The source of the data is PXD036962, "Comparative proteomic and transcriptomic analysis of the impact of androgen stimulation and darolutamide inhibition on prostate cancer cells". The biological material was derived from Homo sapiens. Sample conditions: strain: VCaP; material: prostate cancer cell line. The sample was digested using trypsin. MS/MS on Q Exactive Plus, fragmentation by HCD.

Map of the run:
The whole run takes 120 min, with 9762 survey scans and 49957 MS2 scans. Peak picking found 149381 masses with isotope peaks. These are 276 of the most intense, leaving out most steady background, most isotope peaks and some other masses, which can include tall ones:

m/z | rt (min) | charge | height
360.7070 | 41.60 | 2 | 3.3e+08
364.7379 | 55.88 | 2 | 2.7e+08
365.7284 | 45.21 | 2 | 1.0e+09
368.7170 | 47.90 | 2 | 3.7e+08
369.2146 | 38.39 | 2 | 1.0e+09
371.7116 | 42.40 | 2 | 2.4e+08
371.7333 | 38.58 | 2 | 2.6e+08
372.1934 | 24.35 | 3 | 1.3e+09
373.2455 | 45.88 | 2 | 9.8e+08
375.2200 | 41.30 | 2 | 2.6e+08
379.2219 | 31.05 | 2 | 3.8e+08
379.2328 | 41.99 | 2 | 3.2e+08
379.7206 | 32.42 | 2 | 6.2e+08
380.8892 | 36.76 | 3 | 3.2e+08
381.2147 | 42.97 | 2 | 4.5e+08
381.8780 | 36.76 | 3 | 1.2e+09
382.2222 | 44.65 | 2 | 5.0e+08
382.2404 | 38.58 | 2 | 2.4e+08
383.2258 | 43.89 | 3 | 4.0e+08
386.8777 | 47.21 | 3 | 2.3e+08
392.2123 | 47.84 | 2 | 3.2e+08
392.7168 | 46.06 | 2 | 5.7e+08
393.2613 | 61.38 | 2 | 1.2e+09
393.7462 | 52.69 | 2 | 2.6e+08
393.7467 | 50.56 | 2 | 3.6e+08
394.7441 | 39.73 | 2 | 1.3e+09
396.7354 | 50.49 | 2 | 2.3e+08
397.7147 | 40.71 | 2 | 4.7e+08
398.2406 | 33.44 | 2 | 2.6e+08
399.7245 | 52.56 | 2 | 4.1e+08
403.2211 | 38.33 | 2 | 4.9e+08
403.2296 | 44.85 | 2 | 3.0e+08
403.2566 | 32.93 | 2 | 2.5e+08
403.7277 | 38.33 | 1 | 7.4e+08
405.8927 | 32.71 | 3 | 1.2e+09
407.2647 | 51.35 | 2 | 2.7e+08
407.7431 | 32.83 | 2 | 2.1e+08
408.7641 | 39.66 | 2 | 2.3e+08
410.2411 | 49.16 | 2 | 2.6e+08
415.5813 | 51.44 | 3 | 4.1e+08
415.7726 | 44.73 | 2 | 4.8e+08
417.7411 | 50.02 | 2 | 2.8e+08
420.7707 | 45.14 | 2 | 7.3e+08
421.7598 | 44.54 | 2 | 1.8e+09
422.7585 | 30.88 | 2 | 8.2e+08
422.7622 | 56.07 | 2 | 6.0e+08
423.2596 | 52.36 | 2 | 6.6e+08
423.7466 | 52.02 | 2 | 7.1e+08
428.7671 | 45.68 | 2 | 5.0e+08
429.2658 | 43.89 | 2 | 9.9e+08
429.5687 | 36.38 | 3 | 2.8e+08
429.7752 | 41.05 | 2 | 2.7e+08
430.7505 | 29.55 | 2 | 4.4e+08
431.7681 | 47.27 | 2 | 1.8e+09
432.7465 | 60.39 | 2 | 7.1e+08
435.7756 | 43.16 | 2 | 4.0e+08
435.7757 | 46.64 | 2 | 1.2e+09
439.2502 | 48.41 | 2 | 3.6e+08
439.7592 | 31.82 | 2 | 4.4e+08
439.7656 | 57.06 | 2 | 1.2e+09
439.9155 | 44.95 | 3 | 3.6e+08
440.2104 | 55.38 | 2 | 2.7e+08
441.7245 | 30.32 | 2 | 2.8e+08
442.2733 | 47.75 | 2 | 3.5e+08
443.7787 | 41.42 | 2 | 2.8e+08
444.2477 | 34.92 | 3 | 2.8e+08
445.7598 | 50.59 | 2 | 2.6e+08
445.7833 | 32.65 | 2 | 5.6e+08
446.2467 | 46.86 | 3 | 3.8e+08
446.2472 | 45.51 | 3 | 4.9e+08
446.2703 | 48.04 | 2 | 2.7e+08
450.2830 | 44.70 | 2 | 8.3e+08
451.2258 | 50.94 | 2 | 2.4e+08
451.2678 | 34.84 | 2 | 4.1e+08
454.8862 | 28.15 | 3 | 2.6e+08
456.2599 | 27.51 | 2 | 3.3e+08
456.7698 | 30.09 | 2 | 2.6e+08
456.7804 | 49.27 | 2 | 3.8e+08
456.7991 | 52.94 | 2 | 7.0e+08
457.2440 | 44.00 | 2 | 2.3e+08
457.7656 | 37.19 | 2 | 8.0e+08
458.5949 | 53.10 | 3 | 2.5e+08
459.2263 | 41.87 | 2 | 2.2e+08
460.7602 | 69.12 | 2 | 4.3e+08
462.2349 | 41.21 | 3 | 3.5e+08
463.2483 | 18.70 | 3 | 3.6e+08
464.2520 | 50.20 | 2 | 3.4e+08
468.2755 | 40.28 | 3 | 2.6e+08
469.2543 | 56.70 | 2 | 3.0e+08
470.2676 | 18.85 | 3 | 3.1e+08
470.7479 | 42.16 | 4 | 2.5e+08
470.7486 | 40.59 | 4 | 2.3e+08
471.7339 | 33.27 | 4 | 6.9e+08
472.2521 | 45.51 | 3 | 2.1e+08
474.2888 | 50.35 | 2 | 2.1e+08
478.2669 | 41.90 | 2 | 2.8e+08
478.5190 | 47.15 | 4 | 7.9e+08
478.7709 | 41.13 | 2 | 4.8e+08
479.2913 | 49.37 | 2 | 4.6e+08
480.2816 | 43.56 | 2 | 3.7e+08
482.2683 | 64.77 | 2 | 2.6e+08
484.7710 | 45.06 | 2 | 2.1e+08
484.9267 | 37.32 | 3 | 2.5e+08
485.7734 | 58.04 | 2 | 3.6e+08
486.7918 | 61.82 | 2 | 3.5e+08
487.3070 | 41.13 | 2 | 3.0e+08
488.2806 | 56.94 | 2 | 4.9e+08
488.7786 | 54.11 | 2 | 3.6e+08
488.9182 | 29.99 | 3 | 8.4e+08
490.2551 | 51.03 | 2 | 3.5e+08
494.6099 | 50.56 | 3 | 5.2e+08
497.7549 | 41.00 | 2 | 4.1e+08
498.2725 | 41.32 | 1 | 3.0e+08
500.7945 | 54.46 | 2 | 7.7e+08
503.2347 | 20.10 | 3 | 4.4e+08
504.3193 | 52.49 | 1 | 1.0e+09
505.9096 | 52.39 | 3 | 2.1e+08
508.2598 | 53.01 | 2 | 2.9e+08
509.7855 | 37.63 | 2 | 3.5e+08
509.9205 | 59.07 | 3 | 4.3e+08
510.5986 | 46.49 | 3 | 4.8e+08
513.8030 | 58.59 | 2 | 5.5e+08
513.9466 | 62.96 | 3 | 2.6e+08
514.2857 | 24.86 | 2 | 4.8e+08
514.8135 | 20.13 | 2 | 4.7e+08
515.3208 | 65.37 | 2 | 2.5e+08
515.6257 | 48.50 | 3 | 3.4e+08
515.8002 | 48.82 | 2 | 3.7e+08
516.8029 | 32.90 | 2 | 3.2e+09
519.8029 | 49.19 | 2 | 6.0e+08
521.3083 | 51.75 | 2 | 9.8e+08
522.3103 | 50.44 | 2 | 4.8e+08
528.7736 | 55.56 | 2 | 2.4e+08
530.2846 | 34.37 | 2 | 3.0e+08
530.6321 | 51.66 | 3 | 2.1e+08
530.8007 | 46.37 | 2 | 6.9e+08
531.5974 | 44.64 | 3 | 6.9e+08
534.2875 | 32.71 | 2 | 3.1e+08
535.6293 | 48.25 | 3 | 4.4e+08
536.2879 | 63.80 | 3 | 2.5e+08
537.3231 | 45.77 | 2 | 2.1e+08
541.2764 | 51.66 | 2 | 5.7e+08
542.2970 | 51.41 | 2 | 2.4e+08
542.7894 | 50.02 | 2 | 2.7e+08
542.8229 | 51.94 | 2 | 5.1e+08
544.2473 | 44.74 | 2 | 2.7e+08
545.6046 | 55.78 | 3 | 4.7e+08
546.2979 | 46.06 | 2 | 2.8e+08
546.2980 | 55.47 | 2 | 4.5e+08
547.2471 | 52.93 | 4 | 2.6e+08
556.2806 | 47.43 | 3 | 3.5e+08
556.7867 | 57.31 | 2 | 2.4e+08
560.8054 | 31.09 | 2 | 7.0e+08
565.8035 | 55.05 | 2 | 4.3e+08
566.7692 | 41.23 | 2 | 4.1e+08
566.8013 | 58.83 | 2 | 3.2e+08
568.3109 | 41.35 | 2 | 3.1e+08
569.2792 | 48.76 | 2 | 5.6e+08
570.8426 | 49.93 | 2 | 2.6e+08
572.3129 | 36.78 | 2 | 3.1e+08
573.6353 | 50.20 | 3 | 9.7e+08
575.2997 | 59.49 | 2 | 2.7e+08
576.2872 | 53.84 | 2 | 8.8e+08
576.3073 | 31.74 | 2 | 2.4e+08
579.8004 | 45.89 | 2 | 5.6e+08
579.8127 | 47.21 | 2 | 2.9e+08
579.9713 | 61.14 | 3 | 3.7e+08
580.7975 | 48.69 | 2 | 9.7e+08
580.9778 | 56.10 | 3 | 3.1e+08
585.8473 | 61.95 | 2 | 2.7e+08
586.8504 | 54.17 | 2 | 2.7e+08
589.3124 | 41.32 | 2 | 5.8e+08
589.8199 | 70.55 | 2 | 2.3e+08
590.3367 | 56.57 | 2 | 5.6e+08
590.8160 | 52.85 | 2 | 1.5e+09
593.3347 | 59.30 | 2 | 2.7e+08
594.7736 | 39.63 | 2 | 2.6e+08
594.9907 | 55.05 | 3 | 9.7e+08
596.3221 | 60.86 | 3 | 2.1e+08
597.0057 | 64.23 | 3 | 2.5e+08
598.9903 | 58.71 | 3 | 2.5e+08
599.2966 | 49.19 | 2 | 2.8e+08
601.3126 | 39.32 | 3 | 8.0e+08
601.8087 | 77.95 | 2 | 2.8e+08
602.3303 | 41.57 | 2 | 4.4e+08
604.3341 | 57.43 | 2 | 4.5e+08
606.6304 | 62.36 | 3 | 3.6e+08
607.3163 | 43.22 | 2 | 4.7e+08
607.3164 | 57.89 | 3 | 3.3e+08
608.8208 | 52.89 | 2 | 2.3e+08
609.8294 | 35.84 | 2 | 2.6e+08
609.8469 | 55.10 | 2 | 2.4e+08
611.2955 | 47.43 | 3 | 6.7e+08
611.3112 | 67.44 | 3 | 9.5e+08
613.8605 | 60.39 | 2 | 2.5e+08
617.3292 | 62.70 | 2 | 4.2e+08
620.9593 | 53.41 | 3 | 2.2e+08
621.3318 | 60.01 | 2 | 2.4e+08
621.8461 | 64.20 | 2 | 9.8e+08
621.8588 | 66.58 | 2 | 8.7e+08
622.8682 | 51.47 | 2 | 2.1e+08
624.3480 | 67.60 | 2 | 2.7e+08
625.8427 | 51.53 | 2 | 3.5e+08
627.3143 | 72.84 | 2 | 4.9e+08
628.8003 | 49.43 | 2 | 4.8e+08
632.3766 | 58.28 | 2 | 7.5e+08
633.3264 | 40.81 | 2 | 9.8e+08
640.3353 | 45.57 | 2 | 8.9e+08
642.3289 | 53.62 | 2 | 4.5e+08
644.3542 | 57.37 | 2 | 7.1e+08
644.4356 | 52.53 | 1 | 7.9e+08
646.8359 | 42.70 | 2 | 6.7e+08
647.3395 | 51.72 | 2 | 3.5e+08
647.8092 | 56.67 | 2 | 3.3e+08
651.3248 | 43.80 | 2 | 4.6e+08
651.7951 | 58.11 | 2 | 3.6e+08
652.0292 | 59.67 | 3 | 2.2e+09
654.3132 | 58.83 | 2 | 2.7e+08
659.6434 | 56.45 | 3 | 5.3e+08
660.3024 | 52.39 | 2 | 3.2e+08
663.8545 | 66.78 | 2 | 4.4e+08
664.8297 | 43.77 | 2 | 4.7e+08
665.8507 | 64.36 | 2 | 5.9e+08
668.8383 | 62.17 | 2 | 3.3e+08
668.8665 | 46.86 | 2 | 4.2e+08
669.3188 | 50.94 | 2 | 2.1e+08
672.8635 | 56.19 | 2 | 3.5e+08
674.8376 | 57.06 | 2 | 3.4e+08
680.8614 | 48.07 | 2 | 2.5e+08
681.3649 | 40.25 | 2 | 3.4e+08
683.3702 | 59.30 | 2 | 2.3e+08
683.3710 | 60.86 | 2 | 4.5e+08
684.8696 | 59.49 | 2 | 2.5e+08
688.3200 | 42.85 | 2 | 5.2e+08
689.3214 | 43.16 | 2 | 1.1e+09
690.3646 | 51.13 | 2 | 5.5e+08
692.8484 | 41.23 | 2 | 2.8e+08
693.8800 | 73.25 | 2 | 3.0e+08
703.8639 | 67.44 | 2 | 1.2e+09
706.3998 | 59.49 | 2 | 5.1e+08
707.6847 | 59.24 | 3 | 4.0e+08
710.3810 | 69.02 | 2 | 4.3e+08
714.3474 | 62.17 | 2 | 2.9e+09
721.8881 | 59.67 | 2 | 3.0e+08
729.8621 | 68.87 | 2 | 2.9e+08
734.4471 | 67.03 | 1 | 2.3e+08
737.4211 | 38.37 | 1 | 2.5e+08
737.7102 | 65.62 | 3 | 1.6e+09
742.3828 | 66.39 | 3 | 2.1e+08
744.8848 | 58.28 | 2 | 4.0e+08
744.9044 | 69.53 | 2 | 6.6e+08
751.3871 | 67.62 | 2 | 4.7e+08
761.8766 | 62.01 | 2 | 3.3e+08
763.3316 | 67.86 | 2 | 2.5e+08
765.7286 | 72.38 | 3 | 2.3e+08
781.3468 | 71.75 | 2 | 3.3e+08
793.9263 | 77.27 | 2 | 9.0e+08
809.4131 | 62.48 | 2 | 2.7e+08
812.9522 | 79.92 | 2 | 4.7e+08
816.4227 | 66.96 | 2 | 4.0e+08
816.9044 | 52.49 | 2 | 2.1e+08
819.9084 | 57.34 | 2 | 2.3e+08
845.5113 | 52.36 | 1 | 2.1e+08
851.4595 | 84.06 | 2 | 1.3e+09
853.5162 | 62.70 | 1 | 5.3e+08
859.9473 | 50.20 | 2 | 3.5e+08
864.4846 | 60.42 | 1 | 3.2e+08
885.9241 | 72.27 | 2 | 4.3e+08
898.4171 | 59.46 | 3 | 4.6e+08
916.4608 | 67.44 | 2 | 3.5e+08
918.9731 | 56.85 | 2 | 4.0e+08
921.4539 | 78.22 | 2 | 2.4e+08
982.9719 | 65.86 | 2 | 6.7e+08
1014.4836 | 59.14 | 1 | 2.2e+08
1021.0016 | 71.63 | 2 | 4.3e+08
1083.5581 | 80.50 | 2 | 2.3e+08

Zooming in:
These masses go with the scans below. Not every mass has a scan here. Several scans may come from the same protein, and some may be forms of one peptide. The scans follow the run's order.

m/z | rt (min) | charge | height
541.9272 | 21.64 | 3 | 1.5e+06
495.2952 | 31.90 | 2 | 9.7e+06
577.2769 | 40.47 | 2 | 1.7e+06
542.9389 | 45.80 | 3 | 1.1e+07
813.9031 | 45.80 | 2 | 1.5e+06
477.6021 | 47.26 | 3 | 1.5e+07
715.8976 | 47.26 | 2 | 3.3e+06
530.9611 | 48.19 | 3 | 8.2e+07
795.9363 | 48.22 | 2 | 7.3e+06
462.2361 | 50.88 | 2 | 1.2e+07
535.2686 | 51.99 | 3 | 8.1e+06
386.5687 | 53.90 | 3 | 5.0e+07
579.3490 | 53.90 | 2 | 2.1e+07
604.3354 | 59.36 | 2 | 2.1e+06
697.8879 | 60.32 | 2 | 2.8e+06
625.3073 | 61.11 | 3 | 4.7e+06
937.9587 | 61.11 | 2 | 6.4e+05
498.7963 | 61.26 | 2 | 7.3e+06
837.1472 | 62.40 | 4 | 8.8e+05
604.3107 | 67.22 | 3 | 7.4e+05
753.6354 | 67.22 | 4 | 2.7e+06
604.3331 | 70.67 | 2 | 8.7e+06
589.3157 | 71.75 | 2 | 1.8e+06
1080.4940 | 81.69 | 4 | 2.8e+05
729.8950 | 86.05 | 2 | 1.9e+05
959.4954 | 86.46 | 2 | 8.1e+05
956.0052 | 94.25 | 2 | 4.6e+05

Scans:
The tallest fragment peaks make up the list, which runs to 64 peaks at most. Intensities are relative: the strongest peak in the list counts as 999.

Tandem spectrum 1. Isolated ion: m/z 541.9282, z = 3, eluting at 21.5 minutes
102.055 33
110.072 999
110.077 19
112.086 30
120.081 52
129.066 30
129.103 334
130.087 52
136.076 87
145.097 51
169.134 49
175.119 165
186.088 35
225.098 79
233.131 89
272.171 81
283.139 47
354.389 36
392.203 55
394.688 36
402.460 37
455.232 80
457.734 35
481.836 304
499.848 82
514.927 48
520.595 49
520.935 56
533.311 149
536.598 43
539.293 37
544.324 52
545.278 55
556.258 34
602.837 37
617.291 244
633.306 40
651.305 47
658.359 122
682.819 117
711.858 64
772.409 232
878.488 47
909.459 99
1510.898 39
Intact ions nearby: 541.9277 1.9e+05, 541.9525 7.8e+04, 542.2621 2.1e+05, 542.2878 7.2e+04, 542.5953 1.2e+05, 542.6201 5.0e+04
Matched peaks: 175.119 (y1), 545.278 (y4), 658.359 (y5), 772.409 (y6), 909.459 (y7), 455.232 (y7²⁺), 225.098 (b2), 651.305 (b6-CH4SO), 520.595 (precursor-CH4SO³⁺), 102.055 (immonium E), 110.072 (immonium H), 112.086 (immonium R-NH3)
Possible sequences:
  HSTEM(+15.99)LHNLNQQR, 99%

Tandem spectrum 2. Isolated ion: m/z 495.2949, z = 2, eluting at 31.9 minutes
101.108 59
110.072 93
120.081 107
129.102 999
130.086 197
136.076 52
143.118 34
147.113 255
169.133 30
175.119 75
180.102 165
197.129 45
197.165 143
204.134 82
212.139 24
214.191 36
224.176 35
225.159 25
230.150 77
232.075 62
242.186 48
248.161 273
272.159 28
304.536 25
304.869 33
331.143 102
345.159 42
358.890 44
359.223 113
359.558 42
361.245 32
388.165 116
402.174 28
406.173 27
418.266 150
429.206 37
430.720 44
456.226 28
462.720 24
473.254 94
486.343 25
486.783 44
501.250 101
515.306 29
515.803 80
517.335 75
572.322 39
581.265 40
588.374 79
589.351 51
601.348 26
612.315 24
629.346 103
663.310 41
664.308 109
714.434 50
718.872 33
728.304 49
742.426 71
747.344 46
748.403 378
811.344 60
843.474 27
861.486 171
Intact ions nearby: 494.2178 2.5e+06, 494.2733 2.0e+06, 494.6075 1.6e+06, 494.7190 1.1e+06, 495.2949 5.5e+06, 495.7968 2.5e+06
Matched peaks: 147.113 (y1), 248.161 (y2), 361.245 (y3), 418.266 (y4), 517.335 (y5), 588.374 (y6), 748.403 (y7), 861.486 (y8), 242.186 (b2), 473.254 (b4), 572.322 (b5), 629.346 (b6), 742.426 (b7), 843.474 (b8), 129.102 (y1-H2O), 130.086 (y1-NH3), 230.150 (y2-H2O), 224.176 (b2-H2O), 225.159 (b2-NH3), 456.226 (b4-NH3), 612.315 (b6-NH3), 101.108 (a1), 214.191 (a2), 601.348 (a6), 714.434 (a7), 486.783 (precursor-NH3²⁺), 232.075 (int. C(+57.02)A), 272.159 (int. GIT), 331.143 (int. C(+57.02)AV), 345.159 (int. IC(+57.02)A), 388.165 (int. C(+57.02)AVG)
Possible sequences:
  KIC(+57.02)AVGITK, 99%

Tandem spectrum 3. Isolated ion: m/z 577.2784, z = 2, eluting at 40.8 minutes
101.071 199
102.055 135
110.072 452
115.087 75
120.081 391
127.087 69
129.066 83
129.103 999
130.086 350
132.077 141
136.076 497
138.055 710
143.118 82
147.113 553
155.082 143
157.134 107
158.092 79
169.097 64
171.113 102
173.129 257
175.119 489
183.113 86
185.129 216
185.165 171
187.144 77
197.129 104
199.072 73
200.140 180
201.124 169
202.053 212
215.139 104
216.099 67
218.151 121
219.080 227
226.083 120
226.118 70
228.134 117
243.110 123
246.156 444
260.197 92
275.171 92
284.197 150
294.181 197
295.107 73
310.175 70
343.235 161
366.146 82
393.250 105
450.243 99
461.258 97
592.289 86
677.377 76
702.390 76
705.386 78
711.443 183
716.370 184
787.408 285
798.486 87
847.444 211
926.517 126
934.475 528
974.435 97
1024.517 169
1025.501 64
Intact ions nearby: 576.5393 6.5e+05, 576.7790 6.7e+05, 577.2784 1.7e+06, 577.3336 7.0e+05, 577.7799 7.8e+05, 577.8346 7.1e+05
Matched peaks: 175.119 (y1), 246.156 (y2), 716.370 (y6), 787.408 (y7), 934.475 (y8), 219.080 (b2), 366.146 (b3), 158.092 (y1-NH3), 155.082 (b2-CH4SO), 101.071 (immonium Q), 120.081 (immonium F)
Possible sequences:
  AM(+15.99)FANQLDAR picked at isotope +1, 99%

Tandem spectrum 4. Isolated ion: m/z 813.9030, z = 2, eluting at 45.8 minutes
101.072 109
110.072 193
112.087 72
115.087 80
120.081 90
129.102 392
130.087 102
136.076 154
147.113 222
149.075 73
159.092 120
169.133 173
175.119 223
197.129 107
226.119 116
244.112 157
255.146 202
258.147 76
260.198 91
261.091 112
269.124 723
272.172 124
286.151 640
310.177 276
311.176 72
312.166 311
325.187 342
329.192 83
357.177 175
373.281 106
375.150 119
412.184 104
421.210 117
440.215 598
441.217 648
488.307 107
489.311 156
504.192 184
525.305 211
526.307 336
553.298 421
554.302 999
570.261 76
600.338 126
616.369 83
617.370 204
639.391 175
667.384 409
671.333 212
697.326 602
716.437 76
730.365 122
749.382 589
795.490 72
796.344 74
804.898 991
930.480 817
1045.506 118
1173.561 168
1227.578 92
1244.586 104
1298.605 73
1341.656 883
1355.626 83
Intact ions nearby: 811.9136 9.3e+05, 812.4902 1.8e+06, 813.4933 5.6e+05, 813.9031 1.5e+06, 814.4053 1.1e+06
Matched peaks: 175.119 (y1), 272.172 (y2), 329.192 (y3), 730.365 (y7), 930.480 (y9), 1045.506 (y10), 1173.561 (y12), 1341.656 (y14), 671.333 (y14²⁺), 749.382 (y15²⁺), 286.151 (b2), 697.326 (b7), 1227.578 (b12), 1298.605 (b13), 1355.626 (b14), 255.146 (y2-NH3), 312.166 (y3-NH3), 269.124 (b2-NH3), 440.215 (b9-H2O²⁺), 804.898 (precursor-H2O²⁺), 226.119 (int. PAG), 412.184 (int. PAGAD), 112.087 (immonium R-NH3), 159.092 (immonium W)
Possible sequences:
  ERPAGADSLSWGAGPR, 99%

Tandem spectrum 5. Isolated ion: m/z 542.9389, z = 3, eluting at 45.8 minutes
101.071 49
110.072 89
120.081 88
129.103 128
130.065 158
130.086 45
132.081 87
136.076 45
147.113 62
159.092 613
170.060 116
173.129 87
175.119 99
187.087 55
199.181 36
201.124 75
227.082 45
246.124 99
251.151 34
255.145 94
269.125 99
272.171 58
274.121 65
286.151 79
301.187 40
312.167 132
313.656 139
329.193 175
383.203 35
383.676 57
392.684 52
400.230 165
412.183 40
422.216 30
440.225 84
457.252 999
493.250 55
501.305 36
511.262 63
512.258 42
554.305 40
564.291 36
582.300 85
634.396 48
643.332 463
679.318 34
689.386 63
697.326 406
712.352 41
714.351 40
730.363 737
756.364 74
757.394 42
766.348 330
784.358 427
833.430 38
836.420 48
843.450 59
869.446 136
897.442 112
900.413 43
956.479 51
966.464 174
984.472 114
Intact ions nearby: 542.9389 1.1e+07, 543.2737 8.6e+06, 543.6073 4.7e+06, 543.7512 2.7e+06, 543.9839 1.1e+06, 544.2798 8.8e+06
The same neutral mass as scan 4, in a different charge state and at about the same time. Shared peaks include that scan's b2, b7, y1, y2, y3 and y7.
Matched peaks: 175.119 (y1), 272.171 (y2), 329.193 (y3), 400.230 (y4), 457.252 (y5), 643.332 (y6), 730.363 (y7), 843.450 (y8), 286.151 (b2), 383.203 (b3), 511.262 (b5), 582.300 (b6), 697.326 (b7), 784.358 (b8), 392.684 (b8²⁺), 897.442 (b9), 984.472 (b10), 255.145 (y2-NH3), 312.167 (y3-NH3), 440.225 (y5-NH3), 313.656 (y6-NH3²⁺), 712.352 (y7-H2O), 269.125 (b2-NH3), 493.250 (b5-H2O), 564.291 (b6-H2O), 679.318 (b7-H2O), 766.348 (b8-H2O), 383.676 (b8-H2O²⁺), 966.464 (b10-H2O), 554.305 (a6), 756.364 (a8), 869.446 (a9), 956.479 (a10), 173.129 (int. SL-CO), 201.124 (int. SL), 246.124 (int. SW-CO), 274.121 (int. SW), 412.183 (int. PAGAD), 159.092 (immonium W)
Possible sequences:
  ERPAGADSLSWGAGPR, 99%

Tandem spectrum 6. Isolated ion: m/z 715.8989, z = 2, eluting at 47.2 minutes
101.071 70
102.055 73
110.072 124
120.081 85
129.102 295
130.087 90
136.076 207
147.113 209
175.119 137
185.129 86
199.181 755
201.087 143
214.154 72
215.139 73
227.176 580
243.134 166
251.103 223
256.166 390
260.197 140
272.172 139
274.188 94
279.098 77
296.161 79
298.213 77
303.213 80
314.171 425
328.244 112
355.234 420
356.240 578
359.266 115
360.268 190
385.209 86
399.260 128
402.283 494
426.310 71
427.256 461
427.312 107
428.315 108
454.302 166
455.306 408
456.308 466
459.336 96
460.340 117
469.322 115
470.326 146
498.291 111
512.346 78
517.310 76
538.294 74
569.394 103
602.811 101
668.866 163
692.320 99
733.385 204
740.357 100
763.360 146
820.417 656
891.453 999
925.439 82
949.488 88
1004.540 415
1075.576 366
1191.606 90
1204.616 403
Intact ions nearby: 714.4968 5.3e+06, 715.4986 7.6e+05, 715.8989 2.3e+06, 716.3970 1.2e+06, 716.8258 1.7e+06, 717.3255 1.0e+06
Matched peaks: 147.113 (y1), 303.213 (y2), 402.283 (y3), 517.310 (y4), 733.385 (y6), 820.417 (y7), 891.453 (y8), 1004.540 (y9), 1075.576 (y10), 538.294 (y10²⁺), 1204.616 (y11), 602.811 (y11²⁺), 227.176 (b2), 427.256 (b4), 129.102 (y1-H2O), 130.087 (y1-NH3), 199.181 (a2), 399.260 (a4), 185.129 (int. AL), 201.087 (int. EA), 215.139 (int. LE-CO), 243.134 (int. LE), 256.166 (int. ALA), 296.161 (int. LEA-H2O), 314.171 (int. LEA), 385.209 (int. EALA), 102.055 (immonium E)
Possible sequences:
  ILEALASSEDVRK, 99%

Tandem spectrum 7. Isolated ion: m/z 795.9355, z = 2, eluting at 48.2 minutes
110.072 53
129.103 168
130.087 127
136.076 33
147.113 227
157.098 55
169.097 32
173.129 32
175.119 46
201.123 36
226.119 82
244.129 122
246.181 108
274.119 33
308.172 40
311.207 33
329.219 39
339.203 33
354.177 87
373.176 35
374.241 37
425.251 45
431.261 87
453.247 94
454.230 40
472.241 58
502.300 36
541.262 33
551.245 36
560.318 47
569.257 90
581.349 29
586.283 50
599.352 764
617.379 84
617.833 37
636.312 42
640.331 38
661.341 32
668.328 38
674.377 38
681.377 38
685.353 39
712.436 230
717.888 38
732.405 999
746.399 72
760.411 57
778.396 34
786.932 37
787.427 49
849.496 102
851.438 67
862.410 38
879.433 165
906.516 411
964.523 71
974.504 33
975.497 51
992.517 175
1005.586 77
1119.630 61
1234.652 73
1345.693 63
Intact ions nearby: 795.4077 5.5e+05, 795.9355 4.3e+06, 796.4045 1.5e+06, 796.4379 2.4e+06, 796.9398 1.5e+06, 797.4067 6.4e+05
Matched peaks: 147.113 (y1), 246.181 (y2), 374.241 (y4), 431.261 (y5), 502.300 (y6), 599.352 (y7), 712.436 (y8), 849.496 (y9), 425.251 (y9²⁺), 906.516 (y10), 1005.586 (y11), 1119.630 (y12), 560.318 (y12²⁺), 1234.652 (y13), 617.833 (y13²⁺), 674.377 (y14²⁺), 717.888 (y15²⁺), 746.399 (y16²⁺), 157.098 (b2), 244.129 (b3), 472.241 (b5), 586.283 (b6), 685.353 (b7), 879.433 (b9), 992.517 (b10), 1345.693 (b15), 130.087 (y1-NH3), 226.119 (b3-H2O), 339.203 (b4-H2O), 454.230 (b5-H2O), 569.257 (b6-NH3), 668.328 (b7-NH3), 862.410 (b9-NH3), 974.504 (b10-H2O), 975.497 (b10-NH3), 129.103 (a2), 851.438 (a9), 964.523 (a10), 786.932 (precursor-H2O²⁺), 787.427 (precursor-NH3²⁺), 169.097 (int. PA), 173.129 (int. SL-CO), 201.123 (int. SL), 308.172 (int. GHL), 354.177 (int. PAGGA), 373.176 (int. GSLD), 453.247 (int. PAGGAV), 110.072 (immonium H)
Possible sequences:
  VGSLDNVGHLPAGGAVK, 99%

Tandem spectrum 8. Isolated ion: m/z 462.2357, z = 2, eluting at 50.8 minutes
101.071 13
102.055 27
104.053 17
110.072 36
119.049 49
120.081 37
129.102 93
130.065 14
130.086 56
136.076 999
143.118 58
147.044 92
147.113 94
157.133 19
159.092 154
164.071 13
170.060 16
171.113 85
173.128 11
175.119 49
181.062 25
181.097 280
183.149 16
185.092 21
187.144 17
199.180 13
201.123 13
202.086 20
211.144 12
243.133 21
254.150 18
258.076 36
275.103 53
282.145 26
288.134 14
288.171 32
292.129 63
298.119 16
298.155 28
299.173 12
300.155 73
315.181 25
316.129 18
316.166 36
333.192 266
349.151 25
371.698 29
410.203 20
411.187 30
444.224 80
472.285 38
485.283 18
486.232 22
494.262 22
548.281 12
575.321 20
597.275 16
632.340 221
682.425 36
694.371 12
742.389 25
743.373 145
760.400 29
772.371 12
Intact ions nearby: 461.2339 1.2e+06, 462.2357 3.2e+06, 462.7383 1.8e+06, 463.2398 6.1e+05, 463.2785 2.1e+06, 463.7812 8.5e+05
Matched peaks: 147.113 (y1), 333.192 (y2), 575.321 (y4), 632.340 (y5), 760.400 (y6), 292.129 (b2), 349.151 (b3), 129.102 (y1-H2O), 130.086 (y1-NH3), 315.181 (y2-H2O), 316.166 (y2-NH3), 742.389 (y6-H2O), 743.373 (y6-NH3), 371.698 (y6-H2O²⁺), 275.103 (b2-NH3), 444.224 (b4-H2O), 143.118 (int. GL-CO), 171.113 (int. GL), 243.133 (int. LE), 282.145 (int. GLE-H2O), 288.134 (int. EW-CO), 298.119 (int. EW-H2O), 299.173 (int. QGL), 300.155 (int. GLE), 316.129 (int. EW), 486.232 (int. GLEW), 101.071 (immonium Q), 102.055 (immonium E), 136.076 (immonium Y), 159.092 (immonium W)
Possible sequences:
  YQGLEWK, 99%

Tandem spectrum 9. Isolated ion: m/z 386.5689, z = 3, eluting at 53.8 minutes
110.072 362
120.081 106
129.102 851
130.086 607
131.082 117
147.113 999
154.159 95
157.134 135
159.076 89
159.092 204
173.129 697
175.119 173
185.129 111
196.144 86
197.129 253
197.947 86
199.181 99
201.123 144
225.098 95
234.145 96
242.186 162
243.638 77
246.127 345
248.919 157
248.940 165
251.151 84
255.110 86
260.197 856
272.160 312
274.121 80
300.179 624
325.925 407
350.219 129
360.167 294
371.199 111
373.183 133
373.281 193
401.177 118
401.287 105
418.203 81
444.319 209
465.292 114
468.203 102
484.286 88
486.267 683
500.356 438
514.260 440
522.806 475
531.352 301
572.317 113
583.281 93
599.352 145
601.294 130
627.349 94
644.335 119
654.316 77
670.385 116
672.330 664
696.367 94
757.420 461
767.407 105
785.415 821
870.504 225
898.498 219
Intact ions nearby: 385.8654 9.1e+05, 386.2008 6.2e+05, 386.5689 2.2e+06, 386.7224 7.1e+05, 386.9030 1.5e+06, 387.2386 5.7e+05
Matched peaks: 147.113 (y1), 260.197 (y2), 373.281 (y3), 444.319 (y4), 531.352 (y5), 465.292 (y8²⁺), 522.806 (y9²⁺), 514.260 (b4), 627.349 (b5), 785.415 (b7), 898.498 (b8), 129.102 (y1-H2O), 130.086 (y1-NH3), 242.186 (y2-H2O), 696.367 (b6-H2O), 767.407 (b7-H2O), 201.123 (a2), 486.267 (a4), 599.352 (a5), 757.420 (a7), 870.504 (a8), 272.160 (int. ISA), 401.177 (int. DRE)
Possible sequences:
  IDREISAILK, 99%

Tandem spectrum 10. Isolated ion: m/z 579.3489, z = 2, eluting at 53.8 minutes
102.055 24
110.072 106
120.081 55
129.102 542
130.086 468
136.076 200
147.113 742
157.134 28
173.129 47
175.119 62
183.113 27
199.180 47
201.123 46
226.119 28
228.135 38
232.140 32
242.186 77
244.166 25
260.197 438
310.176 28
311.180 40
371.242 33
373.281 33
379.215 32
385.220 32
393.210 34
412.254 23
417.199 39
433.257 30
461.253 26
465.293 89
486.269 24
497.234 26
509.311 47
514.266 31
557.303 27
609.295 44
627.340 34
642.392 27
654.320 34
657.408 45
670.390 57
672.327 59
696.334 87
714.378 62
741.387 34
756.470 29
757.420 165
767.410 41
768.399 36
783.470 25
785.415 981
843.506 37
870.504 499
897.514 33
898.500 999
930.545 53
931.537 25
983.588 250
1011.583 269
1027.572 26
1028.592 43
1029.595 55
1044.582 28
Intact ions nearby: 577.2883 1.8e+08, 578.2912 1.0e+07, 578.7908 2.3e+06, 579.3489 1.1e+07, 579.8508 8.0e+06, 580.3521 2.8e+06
Same neutral mass as scan 9, at another charge and at about the same time. Shared peaks include scan 9's b4, b5, b7, b8, y1, y2, y3 and y8²⁺.
Matched peaks: 147.113 (y1), 260.197 (y2), 373.281 (y3), 465.293 (y8²⁺), 385.220 (b3), 514.266 (b4), 627.340 (b5), 714.378 (b6), 785.415 (b7), 393.210 (b7²⁺), 898.500 (b8), 1011.583 (b9), 129.102 (y1-H2O), 130.086 (y1-NH3), 242.186 (y2-H2O), 1027.572 (y9-NH3), 497.234 (b4-NH3), 767.410 (b7-H2O), 201.123 (a2), 486.269 (a4), 757.420 (a7), 870.504 (a8), 983.588 (a9), 102.055 (immonium E)
Possible sequences:
  IDREISAILK, 99%

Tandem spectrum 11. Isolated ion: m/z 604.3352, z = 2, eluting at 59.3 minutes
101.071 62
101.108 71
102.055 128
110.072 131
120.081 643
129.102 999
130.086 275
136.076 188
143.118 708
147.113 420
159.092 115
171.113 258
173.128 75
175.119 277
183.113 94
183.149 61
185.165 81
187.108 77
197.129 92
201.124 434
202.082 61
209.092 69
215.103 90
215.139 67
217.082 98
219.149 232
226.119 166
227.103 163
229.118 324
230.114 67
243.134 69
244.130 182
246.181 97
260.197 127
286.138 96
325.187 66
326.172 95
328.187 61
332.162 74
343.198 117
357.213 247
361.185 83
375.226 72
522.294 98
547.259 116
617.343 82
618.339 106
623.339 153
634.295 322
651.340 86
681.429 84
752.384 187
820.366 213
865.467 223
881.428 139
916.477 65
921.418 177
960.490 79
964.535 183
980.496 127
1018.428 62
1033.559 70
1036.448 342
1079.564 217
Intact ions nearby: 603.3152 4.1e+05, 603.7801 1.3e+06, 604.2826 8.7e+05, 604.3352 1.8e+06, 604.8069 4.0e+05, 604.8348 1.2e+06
Matched peaks: 147.113 (y1), 246.181 (y2), 375.226 (y3), 522.294 (y4), 623.339 (y5), 752.384 (y6), 865.467 (y7), 964.535 (y8), 1079.564 (y9), 244.130 (b2), 343.198 (b3), 129.102 (y1-H2O), 130.086 (y1-NH3), 357.213 (y3-H2O), 226.119 (b2-H2O), 227.103 (b2-NH3), 325.187 (b3-H2O), 326.172 (b3-NH3), 101.108 (a1), 328.187 (int. DVL), 102.055 (immonium E), 120.081 (immonium F)
Possible sequences:
  KDVLETFT(+27.99)VK, 90%

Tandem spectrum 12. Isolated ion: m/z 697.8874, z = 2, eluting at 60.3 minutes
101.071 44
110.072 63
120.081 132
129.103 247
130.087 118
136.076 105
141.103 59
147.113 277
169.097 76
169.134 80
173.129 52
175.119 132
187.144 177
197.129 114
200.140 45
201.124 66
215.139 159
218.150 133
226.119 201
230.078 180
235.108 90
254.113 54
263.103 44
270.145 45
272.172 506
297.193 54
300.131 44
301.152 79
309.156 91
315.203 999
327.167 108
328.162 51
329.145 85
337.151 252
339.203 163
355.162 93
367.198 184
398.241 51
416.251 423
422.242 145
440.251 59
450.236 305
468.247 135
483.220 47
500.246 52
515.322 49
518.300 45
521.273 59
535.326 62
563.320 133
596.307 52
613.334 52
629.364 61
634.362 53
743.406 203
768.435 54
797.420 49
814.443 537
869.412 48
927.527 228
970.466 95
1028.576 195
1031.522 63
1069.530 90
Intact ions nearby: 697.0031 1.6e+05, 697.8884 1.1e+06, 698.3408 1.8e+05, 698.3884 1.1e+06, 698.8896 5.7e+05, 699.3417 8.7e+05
Matched peaks: 147.113 (y1), 218.150 (y2), 315.203 (y3), 416.251 (y4), 515.322 (y5), 629.364 (y6), 743.406 (y7), 814.443 (y8), 927.527 (y9), 1028.576 (y10), 254.113 (b3), 367.198 (b4), 468.247 (b5), 129.103 (y1-H2O), 130.087 (y1-NH3), 200.140 (y2-H2O), 201.124 (y2-NH3), 297.193 (y3-H2O), 398.241 (y4-H2O), 797.420 (y8-NH3), 450.236 (b5-H2O), 563.320 (b6-H2O), 634.362 (b7-H2O), 226.119 (a3), 339.203 (a4), 440.251 (a5), 141.103 (int. PA-CO), 169.097 (int. PA), 187.144 (int. LT-CO), 197.129 (int. LT-H2O), 215.139 (int. LT), 270.145 (int. TPA), 300.131 (int. ANN), 328.162 (int. NNV)
Possible sequences:
  D(-18.01)GVLTLANNVTPAK, 85%

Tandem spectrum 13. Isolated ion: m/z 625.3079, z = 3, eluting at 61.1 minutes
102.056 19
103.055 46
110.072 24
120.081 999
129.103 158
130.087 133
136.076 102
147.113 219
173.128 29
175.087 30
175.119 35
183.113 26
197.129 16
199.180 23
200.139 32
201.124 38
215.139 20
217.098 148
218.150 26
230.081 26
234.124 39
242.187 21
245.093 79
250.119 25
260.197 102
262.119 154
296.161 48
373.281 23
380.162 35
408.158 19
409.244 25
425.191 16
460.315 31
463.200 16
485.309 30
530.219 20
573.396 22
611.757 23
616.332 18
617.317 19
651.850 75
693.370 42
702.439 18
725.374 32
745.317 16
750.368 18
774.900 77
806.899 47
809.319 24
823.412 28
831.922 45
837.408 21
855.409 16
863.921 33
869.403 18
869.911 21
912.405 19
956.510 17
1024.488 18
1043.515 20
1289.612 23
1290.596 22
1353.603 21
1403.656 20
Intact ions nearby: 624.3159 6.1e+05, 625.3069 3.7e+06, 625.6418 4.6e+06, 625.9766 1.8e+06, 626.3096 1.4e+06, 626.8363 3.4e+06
Matched peaks: 147.113 (y1), 260.197 (y2), 373.281 (y3), 460.315 (y4), 573.396 (y5), 702.439 (y6), 409.244 (y7²⁺), 616.332 (y10²⁺), 651.850 (y11²⁺), 725.374 (y12²⁺), 806.899 (y13²⁺), 863.921 (y14²⁺), 262.119 (b2), 129.103 (y1-H2O), 130.087 (y1-NH3), 242.187 (y2-H2O), 693.370 (y12-CH4SO²⁺), 774.900 (y13-CH4SO²⁺), 831.922 (y14-CH4SO²⁺), 245.093 (b2-NH3), 408.158 (b3-NH3), 855.409 (b14-H2O²⁺), 234.124 (a2), 173.128 (int. LS-CO), 183.113 (int. LS-H2O), 201.124 (int. LS), 530.219 (int. ERED), 102.056 (immonium E), 120.081 (immonium F), 136.076 (immonium Y)
Possible sequences:
  FNYM(+15.99)AEREDELSLIK, 99%

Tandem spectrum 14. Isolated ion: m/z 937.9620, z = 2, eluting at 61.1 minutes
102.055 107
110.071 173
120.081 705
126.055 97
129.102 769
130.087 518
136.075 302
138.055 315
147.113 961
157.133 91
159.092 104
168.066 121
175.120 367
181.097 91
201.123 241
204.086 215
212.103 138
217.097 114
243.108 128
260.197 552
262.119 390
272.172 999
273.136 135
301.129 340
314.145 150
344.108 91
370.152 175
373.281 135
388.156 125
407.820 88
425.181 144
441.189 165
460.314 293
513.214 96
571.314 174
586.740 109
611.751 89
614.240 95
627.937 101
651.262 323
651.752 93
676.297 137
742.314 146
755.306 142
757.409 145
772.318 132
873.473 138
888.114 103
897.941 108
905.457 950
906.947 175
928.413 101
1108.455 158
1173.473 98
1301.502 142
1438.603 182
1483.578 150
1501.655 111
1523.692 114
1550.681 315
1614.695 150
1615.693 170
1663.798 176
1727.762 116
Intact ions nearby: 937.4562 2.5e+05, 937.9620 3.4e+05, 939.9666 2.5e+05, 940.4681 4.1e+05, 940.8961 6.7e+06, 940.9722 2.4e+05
Matched peaks: 147.113 (y1), 260.197 (y2), 373.281 (y3), 460.314 (y4), 262.119 (b2), 425.181 (b3), 928.413 (b7), 586.740 (b9²⁺), 1301.502 (b10), 651.262 (b10²⁺), 1501.655 (b12), 1614.695 (b13), 1727.762 (b14), 129.102 (y1-H2O), 130.087 (y1-NH3), 742.314 (b12-H2O²⁺), 1663.798 (b14-CH4SO), 905.457 (precursor-CH4SO²⁺), 102.055 (immonium E), 120.081 (immonium F), 136.075 (immonium Y), 1615.693 (b13 isotope)
Possible sequences:
  FNYM(+15.99)AEREDELSLIK picked at isotope +1, 99%

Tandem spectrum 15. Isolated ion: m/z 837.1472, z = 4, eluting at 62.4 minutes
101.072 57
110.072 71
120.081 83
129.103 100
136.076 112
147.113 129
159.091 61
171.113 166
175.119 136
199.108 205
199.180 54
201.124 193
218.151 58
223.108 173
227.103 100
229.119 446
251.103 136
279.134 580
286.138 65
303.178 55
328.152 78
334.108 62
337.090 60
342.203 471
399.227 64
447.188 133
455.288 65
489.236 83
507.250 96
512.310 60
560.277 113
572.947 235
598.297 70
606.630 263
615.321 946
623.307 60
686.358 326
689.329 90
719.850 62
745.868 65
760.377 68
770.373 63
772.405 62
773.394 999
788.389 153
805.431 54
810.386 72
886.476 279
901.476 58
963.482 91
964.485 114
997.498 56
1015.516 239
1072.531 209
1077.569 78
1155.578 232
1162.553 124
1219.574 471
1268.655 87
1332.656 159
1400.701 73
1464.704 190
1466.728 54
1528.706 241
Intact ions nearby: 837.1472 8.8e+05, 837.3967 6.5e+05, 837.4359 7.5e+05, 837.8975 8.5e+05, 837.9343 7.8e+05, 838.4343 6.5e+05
Matched peaks: no ion series assigned
Possible sequences: unassigned

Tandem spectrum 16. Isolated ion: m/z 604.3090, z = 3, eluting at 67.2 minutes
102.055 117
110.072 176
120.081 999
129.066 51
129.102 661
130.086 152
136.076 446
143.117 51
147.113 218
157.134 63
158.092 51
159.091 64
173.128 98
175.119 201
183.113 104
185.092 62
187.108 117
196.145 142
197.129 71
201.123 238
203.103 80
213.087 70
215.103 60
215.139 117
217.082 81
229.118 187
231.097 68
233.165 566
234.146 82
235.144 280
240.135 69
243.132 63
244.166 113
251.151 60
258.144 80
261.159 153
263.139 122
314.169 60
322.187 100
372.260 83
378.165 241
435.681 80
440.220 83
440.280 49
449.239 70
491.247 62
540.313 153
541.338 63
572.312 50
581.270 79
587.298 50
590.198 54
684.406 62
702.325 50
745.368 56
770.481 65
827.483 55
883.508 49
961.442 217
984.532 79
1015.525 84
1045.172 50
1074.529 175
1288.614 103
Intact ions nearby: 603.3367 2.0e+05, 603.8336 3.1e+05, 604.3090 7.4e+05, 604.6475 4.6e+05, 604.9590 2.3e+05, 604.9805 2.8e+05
Matched peaks: 147.113 (y1), 244.166 (y2), 372.260 (y3), 251.151 (y4²⁺), 745.368 (y6), 961.442 (y8), 1074.529 (y9), 587.298 (y10²⁺), 1288.614 (y11), 261.159 (b2), 129.102 (y1-H2O), 130.086 (y1-NH3), 233.165 (a2), 314.169 (int. VDV), 378.165 (int. YVD), 491.247 (int. IYVD), 102.055 (immonium E), 120.081 (immonium F), 136.076 (immonium Y)
Possible sequences:
  FIYVDVLSEDEEKPK, 99%

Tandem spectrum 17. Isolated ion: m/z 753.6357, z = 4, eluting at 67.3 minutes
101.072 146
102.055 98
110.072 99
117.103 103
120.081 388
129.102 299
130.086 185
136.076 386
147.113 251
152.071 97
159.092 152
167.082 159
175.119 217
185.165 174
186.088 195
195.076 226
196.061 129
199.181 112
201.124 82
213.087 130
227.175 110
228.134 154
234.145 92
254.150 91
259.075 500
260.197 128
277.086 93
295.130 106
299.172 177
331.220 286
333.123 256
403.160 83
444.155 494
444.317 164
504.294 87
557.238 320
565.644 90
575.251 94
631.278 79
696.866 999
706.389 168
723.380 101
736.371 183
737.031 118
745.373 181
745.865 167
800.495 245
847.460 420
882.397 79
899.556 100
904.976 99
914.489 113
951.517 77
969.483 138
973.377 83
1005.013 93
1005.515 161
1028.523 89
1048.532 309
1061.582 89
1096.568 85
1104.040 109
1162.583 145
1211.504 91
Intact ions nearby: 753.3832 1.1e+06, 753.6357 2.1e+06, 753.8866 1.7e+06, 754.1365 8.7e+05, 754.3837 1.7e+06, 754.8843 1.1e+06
Matched peaks: 147.113 (y1), 260.197 (y2), 444.317 (y4), 800.495 (y7), 899.556 (y8), 847.460 (y15²⁺), 904.976 (y16²⁺), 1005.013 (y18²⁺), 1048.532 (y19²⁺), 277.086 (b2), 575.251 (b5), 129.102 (y1-H2O), 130.086 (y1-NH3), 1104.040 (y20-NH3²⁺), 213.087 (b2-CH4SO), 259.075 (b2-H2O), 444.155 (b4-H2O), 557.238 (b5-H2O), 102.055 (a1), 299.172 (int. GQL), 333.123 (int. M(+15.99)GQ), 101.072 (immonium Q), 110.072 (immonium H), 1005.515 (y18²⁺ isotope)
Possible sequences:
  EM(+15.99)GQLIVQSAEDPEKSESHVIQDIALK picked at isotope +1, 85%

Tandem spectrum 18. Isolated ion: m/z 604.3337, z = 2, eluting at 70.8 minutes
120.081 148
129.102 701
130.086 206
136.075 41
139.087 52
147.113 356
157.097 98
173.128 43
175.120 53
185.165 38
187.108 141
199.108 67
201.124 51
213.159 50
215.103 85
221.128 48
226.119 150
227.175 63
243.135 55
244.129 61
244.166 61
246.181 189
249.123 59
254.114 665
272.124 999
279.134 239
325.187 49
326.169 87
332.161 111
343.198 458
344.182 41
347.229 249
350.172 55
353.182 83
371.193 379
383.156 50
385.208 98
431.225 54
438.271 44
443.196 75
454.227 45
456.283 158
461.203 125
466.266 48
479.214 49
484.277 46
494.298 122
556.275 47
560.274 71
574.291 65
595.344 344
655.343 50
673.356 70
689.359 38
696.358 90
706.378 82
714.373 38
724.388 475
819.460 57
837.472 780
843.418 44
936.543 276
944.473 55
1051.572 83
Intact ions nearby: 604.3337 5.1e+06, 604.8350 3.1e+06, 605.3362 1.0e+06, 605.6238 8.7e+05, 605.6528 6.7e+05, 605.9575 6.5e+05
Matched peaks: 147.113 (y1), 246.181 (y2), 347.229 (y3), 494.298 (y4), 595.344 (y5), 724.388 (y6), 837.472 (y7), 936.543 (y8), 1051.572 (y9), 157.097 (b1), 272.124 (b2), 371.193 (b3), 484.277 (b4), 714.373 (b6), 431.225 (b7²⁺), 130.086 (y1-NH3), 706.378 (y6-H2O), 819.460 (y7-H2O), 254.114 (b2-H2O), 353.182 (b3-H2O), 466.266 (b4-H2O), 696.358 (b6-H2O), 843.418 (b7-H2O), 944.473 (b8-H2O), 129.102 (a1), 244.129 (a2), 343.198 (a3), 456.283 (a4), 173.128 (int. TV-CO), 185.165 (int. VL-CO), 187.108 (int. DV-CO), 201.124 (int. TV), 213.159 (int. VL), 215.103 (int. DV), 221.128 (int. TF-CO), 243.135 (int. LE), 249.123 (int. TF), 326.169 (int. LET-H2O), 332.161 (int. TFT-H2O), 344.182 (int. LET), 350.172 (int. TFT), 479.214 (int. ETFT), 120.081 (immonium F)
Possible sequences:
  (+27.99)-KDVLETFTVK, 90%

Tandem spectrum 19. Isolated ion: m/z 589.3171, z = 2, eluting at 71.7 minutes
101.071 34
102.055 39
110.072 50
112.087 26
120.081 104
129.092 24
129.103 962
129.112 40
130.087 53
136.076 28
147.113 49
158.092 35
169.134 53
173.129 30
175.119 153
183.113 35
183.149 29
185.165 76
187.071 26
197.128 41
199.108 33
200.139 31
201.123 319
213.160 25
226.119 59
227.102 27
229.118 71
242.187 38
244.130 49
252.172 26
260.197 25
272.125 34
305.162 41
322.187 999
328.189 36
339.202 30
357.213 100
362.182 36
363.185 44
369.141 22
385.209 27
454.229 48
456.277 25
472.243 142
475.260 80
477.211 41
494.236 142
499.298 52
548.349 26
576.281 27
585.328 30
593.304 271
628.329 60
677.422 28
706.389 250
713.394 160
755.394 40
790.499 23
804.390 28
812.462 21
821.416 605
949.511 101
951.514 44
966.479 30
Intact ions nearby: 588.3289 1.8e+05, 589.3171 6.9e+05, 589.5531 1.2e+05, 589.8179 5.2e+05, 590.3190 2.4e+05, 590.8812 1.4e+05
Matched peaks: 175.119 (y1), 322.187 (y2), 494.236 (y4), 593.304 (y5), 706.389 (y6), 821.416 (y7), 949.511 (y8), 475.260 (y8²⁺), 229.118 (b2), 357.213 (b3), 472.243 (b4), 585.328 (b5), 158.092 (y1-NH3), 305.162 (y2-NH3), 477.211 (y4-NH3), 576.281 (y5-NH3), 804.390 (y7-NH3), 339.202 (b3-H2O), 454.229 (b4-H2O), 201.123 (a2), 185.165 (int. IV-CO), 213.160 (int. IV), 242.187 (int. LK), 244.130 (int. KD), 272.125 (int. VGD), 328.189 (int. DIV), 385.209 (int. DIVG), 112.087 (immonium R-NH3), 120.081 (immonium F), 129.112 (immonium R)
Possible sequences:
  DLKDIVGDFR, 99%

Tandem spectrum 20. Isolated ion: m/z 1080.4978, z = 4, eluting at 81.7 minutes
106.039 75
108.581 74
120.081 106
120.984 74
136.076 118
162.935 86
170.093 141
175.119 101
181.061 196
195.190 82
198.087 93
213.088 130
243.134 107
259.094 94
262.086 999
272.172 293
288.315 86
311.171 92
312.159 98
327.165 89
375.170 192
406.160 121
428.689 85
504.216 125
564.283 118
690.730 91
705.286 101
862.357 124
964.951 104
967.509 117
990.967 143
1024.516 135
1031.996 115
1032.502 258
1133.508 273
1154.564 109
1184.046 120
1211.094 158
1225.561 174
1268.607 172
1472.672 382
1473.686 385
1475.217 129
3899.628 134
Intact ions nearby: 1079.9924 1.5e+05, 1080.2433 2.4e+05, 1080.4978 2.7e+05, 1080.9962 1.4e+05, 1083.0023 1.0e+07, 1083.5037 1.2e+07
Matched peaks: 175.119 (y1), 272.172 (y2), 564.283 (y4), 1133.508 (y9), 1472.672 (y12), 1154.564 (y19²⁺), 1211.094 (y20²⁺), 1268.607 (y21²⁺), 262.086 (b2), 375.170 (b3), 504.216 (b4), 705.286 (b6), 198.087 (b2-CH4SO), 311.171 (b3-CH4SO), 213.088 (int. PD), 243.134 (int. IE), 259.094 (int. EE), 406.160 (int. FEE), 120.081 (immonium F), 136.076 (immonium Y), 1473.686 (y12 isotope)
Possible sequences:
  NM(+15.99)IENSMFEEEPDVVDLAKEPC(+57.02)LHPLEPDEVEYEPR picked at isotope +3, 90%

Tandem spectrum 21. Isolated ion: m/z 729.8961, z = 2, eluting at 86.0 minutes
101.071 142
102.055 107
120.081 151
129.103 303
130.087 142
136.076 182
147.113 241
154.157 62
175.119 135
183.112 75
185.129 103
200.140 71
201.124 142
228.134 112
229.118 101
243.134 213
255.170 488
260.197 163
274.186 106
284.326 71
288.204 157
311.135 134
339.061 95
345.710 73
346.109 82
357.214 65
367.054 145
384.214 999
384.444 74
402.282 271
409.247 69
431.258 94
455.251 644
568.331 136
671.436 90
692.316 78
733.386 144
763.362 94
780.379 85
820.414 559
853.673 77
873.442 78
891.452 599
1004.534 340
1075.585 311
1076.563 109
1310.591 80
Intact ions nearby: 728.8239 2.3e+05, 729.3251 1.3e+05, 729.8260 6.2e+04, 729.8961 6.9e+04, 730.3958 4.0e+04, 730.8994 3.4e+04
Relative to scan 6, this peptide measures about 27.99 Da heavier. The peaks in common include scan 6's y1, y3, y6, y7, y8, y9 and y10. Shifted by that mass: that scan's b2 to 255.170, b4 to 455.251.
Matched peaks: 147.113 (y1), 402.282 (y3), 733.386 (y6), 820.414 (y7), 891.452 (y8), 1004.534 (y9), 1075.585 (y10), 255.170 (b2), 384.214 (b3), 455.251 (b4), 568.331 (b5), 129.103 (y1-H2O), 130.087 (y1-NH3), 873.442 (y8-H2O), 185.129 (int. AL), 243.134 (int. LE), 102.055 (immonium E)
Possible sequences:
  (+27.99)-ILEALASSEDVRK, 90%

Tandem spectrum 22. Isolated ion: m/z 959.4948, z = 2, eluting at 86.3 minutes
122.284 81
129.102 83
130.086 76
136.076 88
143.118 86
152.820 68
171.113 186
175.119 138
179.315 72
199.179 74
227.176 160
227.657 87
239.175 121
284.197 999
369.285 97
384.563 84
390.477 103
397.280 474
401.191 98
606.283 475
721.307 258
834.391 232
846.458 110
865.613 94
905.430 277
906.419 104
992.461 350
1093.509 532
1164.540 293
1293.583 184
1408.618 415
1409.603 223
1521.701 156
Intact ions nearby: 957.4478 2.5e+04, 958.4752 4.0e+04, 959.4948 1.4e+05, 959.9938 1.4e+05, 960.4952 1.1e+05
Matched peaks: 175.119 (y1), 606.283 (y5), 721.307 (y6), 834.391 (y7), 905.430 (y8), 992.461 (y9), 1093.509 (y10), 1164.540 (y11), 1293.583 (y12), 1408.618 (y13), 1521.701 (y14), 171.113 (b2), 284.197 (b3), 397.280 (b4), 143.118 (a2), 369.285 (a4), 199.179 (int. II-CO), 227.176 (int. II)
Possible sequences:
  GIILLDEATSALDTSNER, 99%

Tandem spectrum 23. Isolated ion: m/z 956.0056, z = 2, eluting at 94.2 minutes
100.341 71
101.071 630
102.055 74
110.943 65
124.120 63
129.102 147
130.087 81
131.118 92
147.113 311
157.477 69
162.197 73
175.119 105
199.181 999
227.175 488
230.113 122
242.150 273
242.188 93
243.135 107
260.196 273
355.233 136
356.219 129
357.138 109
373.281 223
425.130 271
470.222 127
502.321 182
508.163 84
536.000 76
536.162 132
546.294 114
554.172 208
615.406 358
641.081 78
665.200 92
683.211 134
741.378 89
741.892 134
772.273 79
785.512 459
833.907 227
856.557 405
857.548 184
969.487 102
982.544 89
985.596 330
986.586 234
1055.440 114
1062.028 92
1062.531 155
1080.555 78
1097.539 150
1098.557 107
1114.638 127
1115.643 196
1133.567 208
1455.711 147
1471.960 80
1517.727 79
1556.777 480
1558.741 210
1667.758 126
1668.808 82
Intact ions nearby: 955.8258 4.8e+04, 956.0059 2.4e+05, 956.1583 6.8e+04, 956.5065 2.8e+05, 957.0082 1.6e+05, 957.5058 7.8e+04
Matched peaks: 147.113 (y1), 260.196 (y2), 373.281 (y3), 502.321 (y4), 615.406 (y5), 785.512 (y7), 856.557 (y8), 985.596 (y9), 1114.638 (y10), 1455.711 (y13), 1556.777 (y14), 227.175 (b2), 355.233 (b3), 1055.440 (b9), 129.102 (y1-H2O), 130.087 (y1-NH3), 242.188 (y2-H2O), 833.907 (y15-H2O²⁺), 199.181 (a2), 230.113 (int. QT), 242.150 (int. LQ), 243.135 (int. LE), 356.219 (int. LLE), 101.071 (immonium Q), 102.055 (immonium E)
Possible sequences:
  LLQTD(-18.01)DEEEAGLLELLK, 40%
  LLQTDD(-18.01)EEEAGLLELLK, 40%
  LLQTDDE(-18.01)EEAGLLELLK, 10%

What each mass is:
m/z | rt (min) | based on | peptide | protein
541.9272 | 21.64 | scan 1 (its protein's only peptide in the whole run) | HSTEM(+15.99)LHNLNQQR | PATZ1 (rests on one peptide)
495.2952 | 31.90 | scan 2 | KIC(+57.02)AVGITK | CSE1L
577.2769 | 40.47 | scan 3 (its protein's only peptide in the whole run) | AM(+15.99)FANQLDAR picked at isotope +1 | FANCI (rests on one peptide)
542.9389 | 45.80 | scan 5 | ERPAGADSLSWGAGPR | ABCB6
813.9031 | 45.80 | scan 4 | ERPAGADSLSWGAGPR | ABCB6
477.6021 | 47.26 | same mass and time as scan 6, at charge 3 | ILEALASSEDVRK | LNPEP
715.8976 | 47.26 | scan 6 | ILEALASSEDVRK | LNPEP
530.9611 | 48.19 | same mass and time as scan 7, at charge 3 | VGSLDNVGHLPAGGAVK | MAP4
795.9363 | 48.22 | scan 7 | VGSLDNVGHLPAGGAVK | MAP4
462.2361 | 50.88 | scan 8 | YQGLEWK | ABCB6
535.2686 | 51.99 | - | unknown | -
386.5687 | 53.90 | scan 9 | IDREISAILK | CMBL
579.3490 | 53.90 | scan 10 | IDREISAILK | CMBL
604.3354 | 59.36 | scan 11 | KDVLETFT(+27.99)VK | CD9
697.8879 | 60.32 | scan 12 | D(-18.01)GVLTLANNVTPAK | MAP4
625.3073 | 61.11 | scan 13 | FNYM(+15.99)AEREDELSLIK | NCK1
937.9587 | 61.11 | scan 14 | FNYM(+15.99)AEREDELSLIK picked at isotope +1 | NCK1
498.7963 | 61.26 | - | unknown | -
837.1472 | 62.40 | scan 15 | unknown | -
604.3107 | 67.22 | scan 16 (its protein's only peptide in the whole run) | FIYVDVLSEDEEKPK | SASH1 (rests on one peptide)
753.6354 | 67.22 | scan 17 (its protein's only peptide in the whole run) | EM(+15.99)GQLIVQSAEDPEKSESHVIQDIALK picked at isotope +1 | DENND10 (rests on one peptide)
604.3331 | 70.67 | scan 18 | (+27.99)-KDVLETFTVK | CD9
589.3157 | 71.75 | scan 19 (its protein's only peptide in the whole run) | DLKDIVGDFR | ENOSF1 (rests on one peptide)
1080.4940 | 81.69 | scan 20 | NM(+15.99)IENSMFEEEPDVVDLAKEPC(+57.02)LHPLEPDEVEYEPR picked at isotope +3 | LNPEP
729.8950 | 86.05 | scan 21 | (+27.99)-ILEALASSEDVRK | LNPEP
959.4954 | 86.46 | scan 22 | GIILLDEATSALDTSNER | ABCB6
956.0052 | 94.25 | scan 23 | LLQTD(-18.01)DEEEAGLLELLK (site uncertain) | CSE1L

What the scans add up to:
- Scans 2 and 23: 2 peptides of Exportin-2 (CSE1L, P55060). These scans cover residues 252-268 and 840-848 of its 971 residues.
- Scans 4, 5, 8 and 22: 3 peptides of ATP-binding cassette sub-family B member 6 (ABCB6, Q9NP58). These scans cover residues 54-69, 483-489 and 746-763 of its 842 residues.
- Scans 6, 20 and 21: 2 peptides of Leucyl-cystinyl aminopeptidase (LNPEP, Q9UIQ6). These scans cover residues 14-49 and 893-905 of its 1025 residues.
- Scans 7 and 12: 2 peptides of Microtubule-associated protein 4 (MAP4, P27816). These scans cover residues 561-574 and 1071-1087 of its 1152 residues.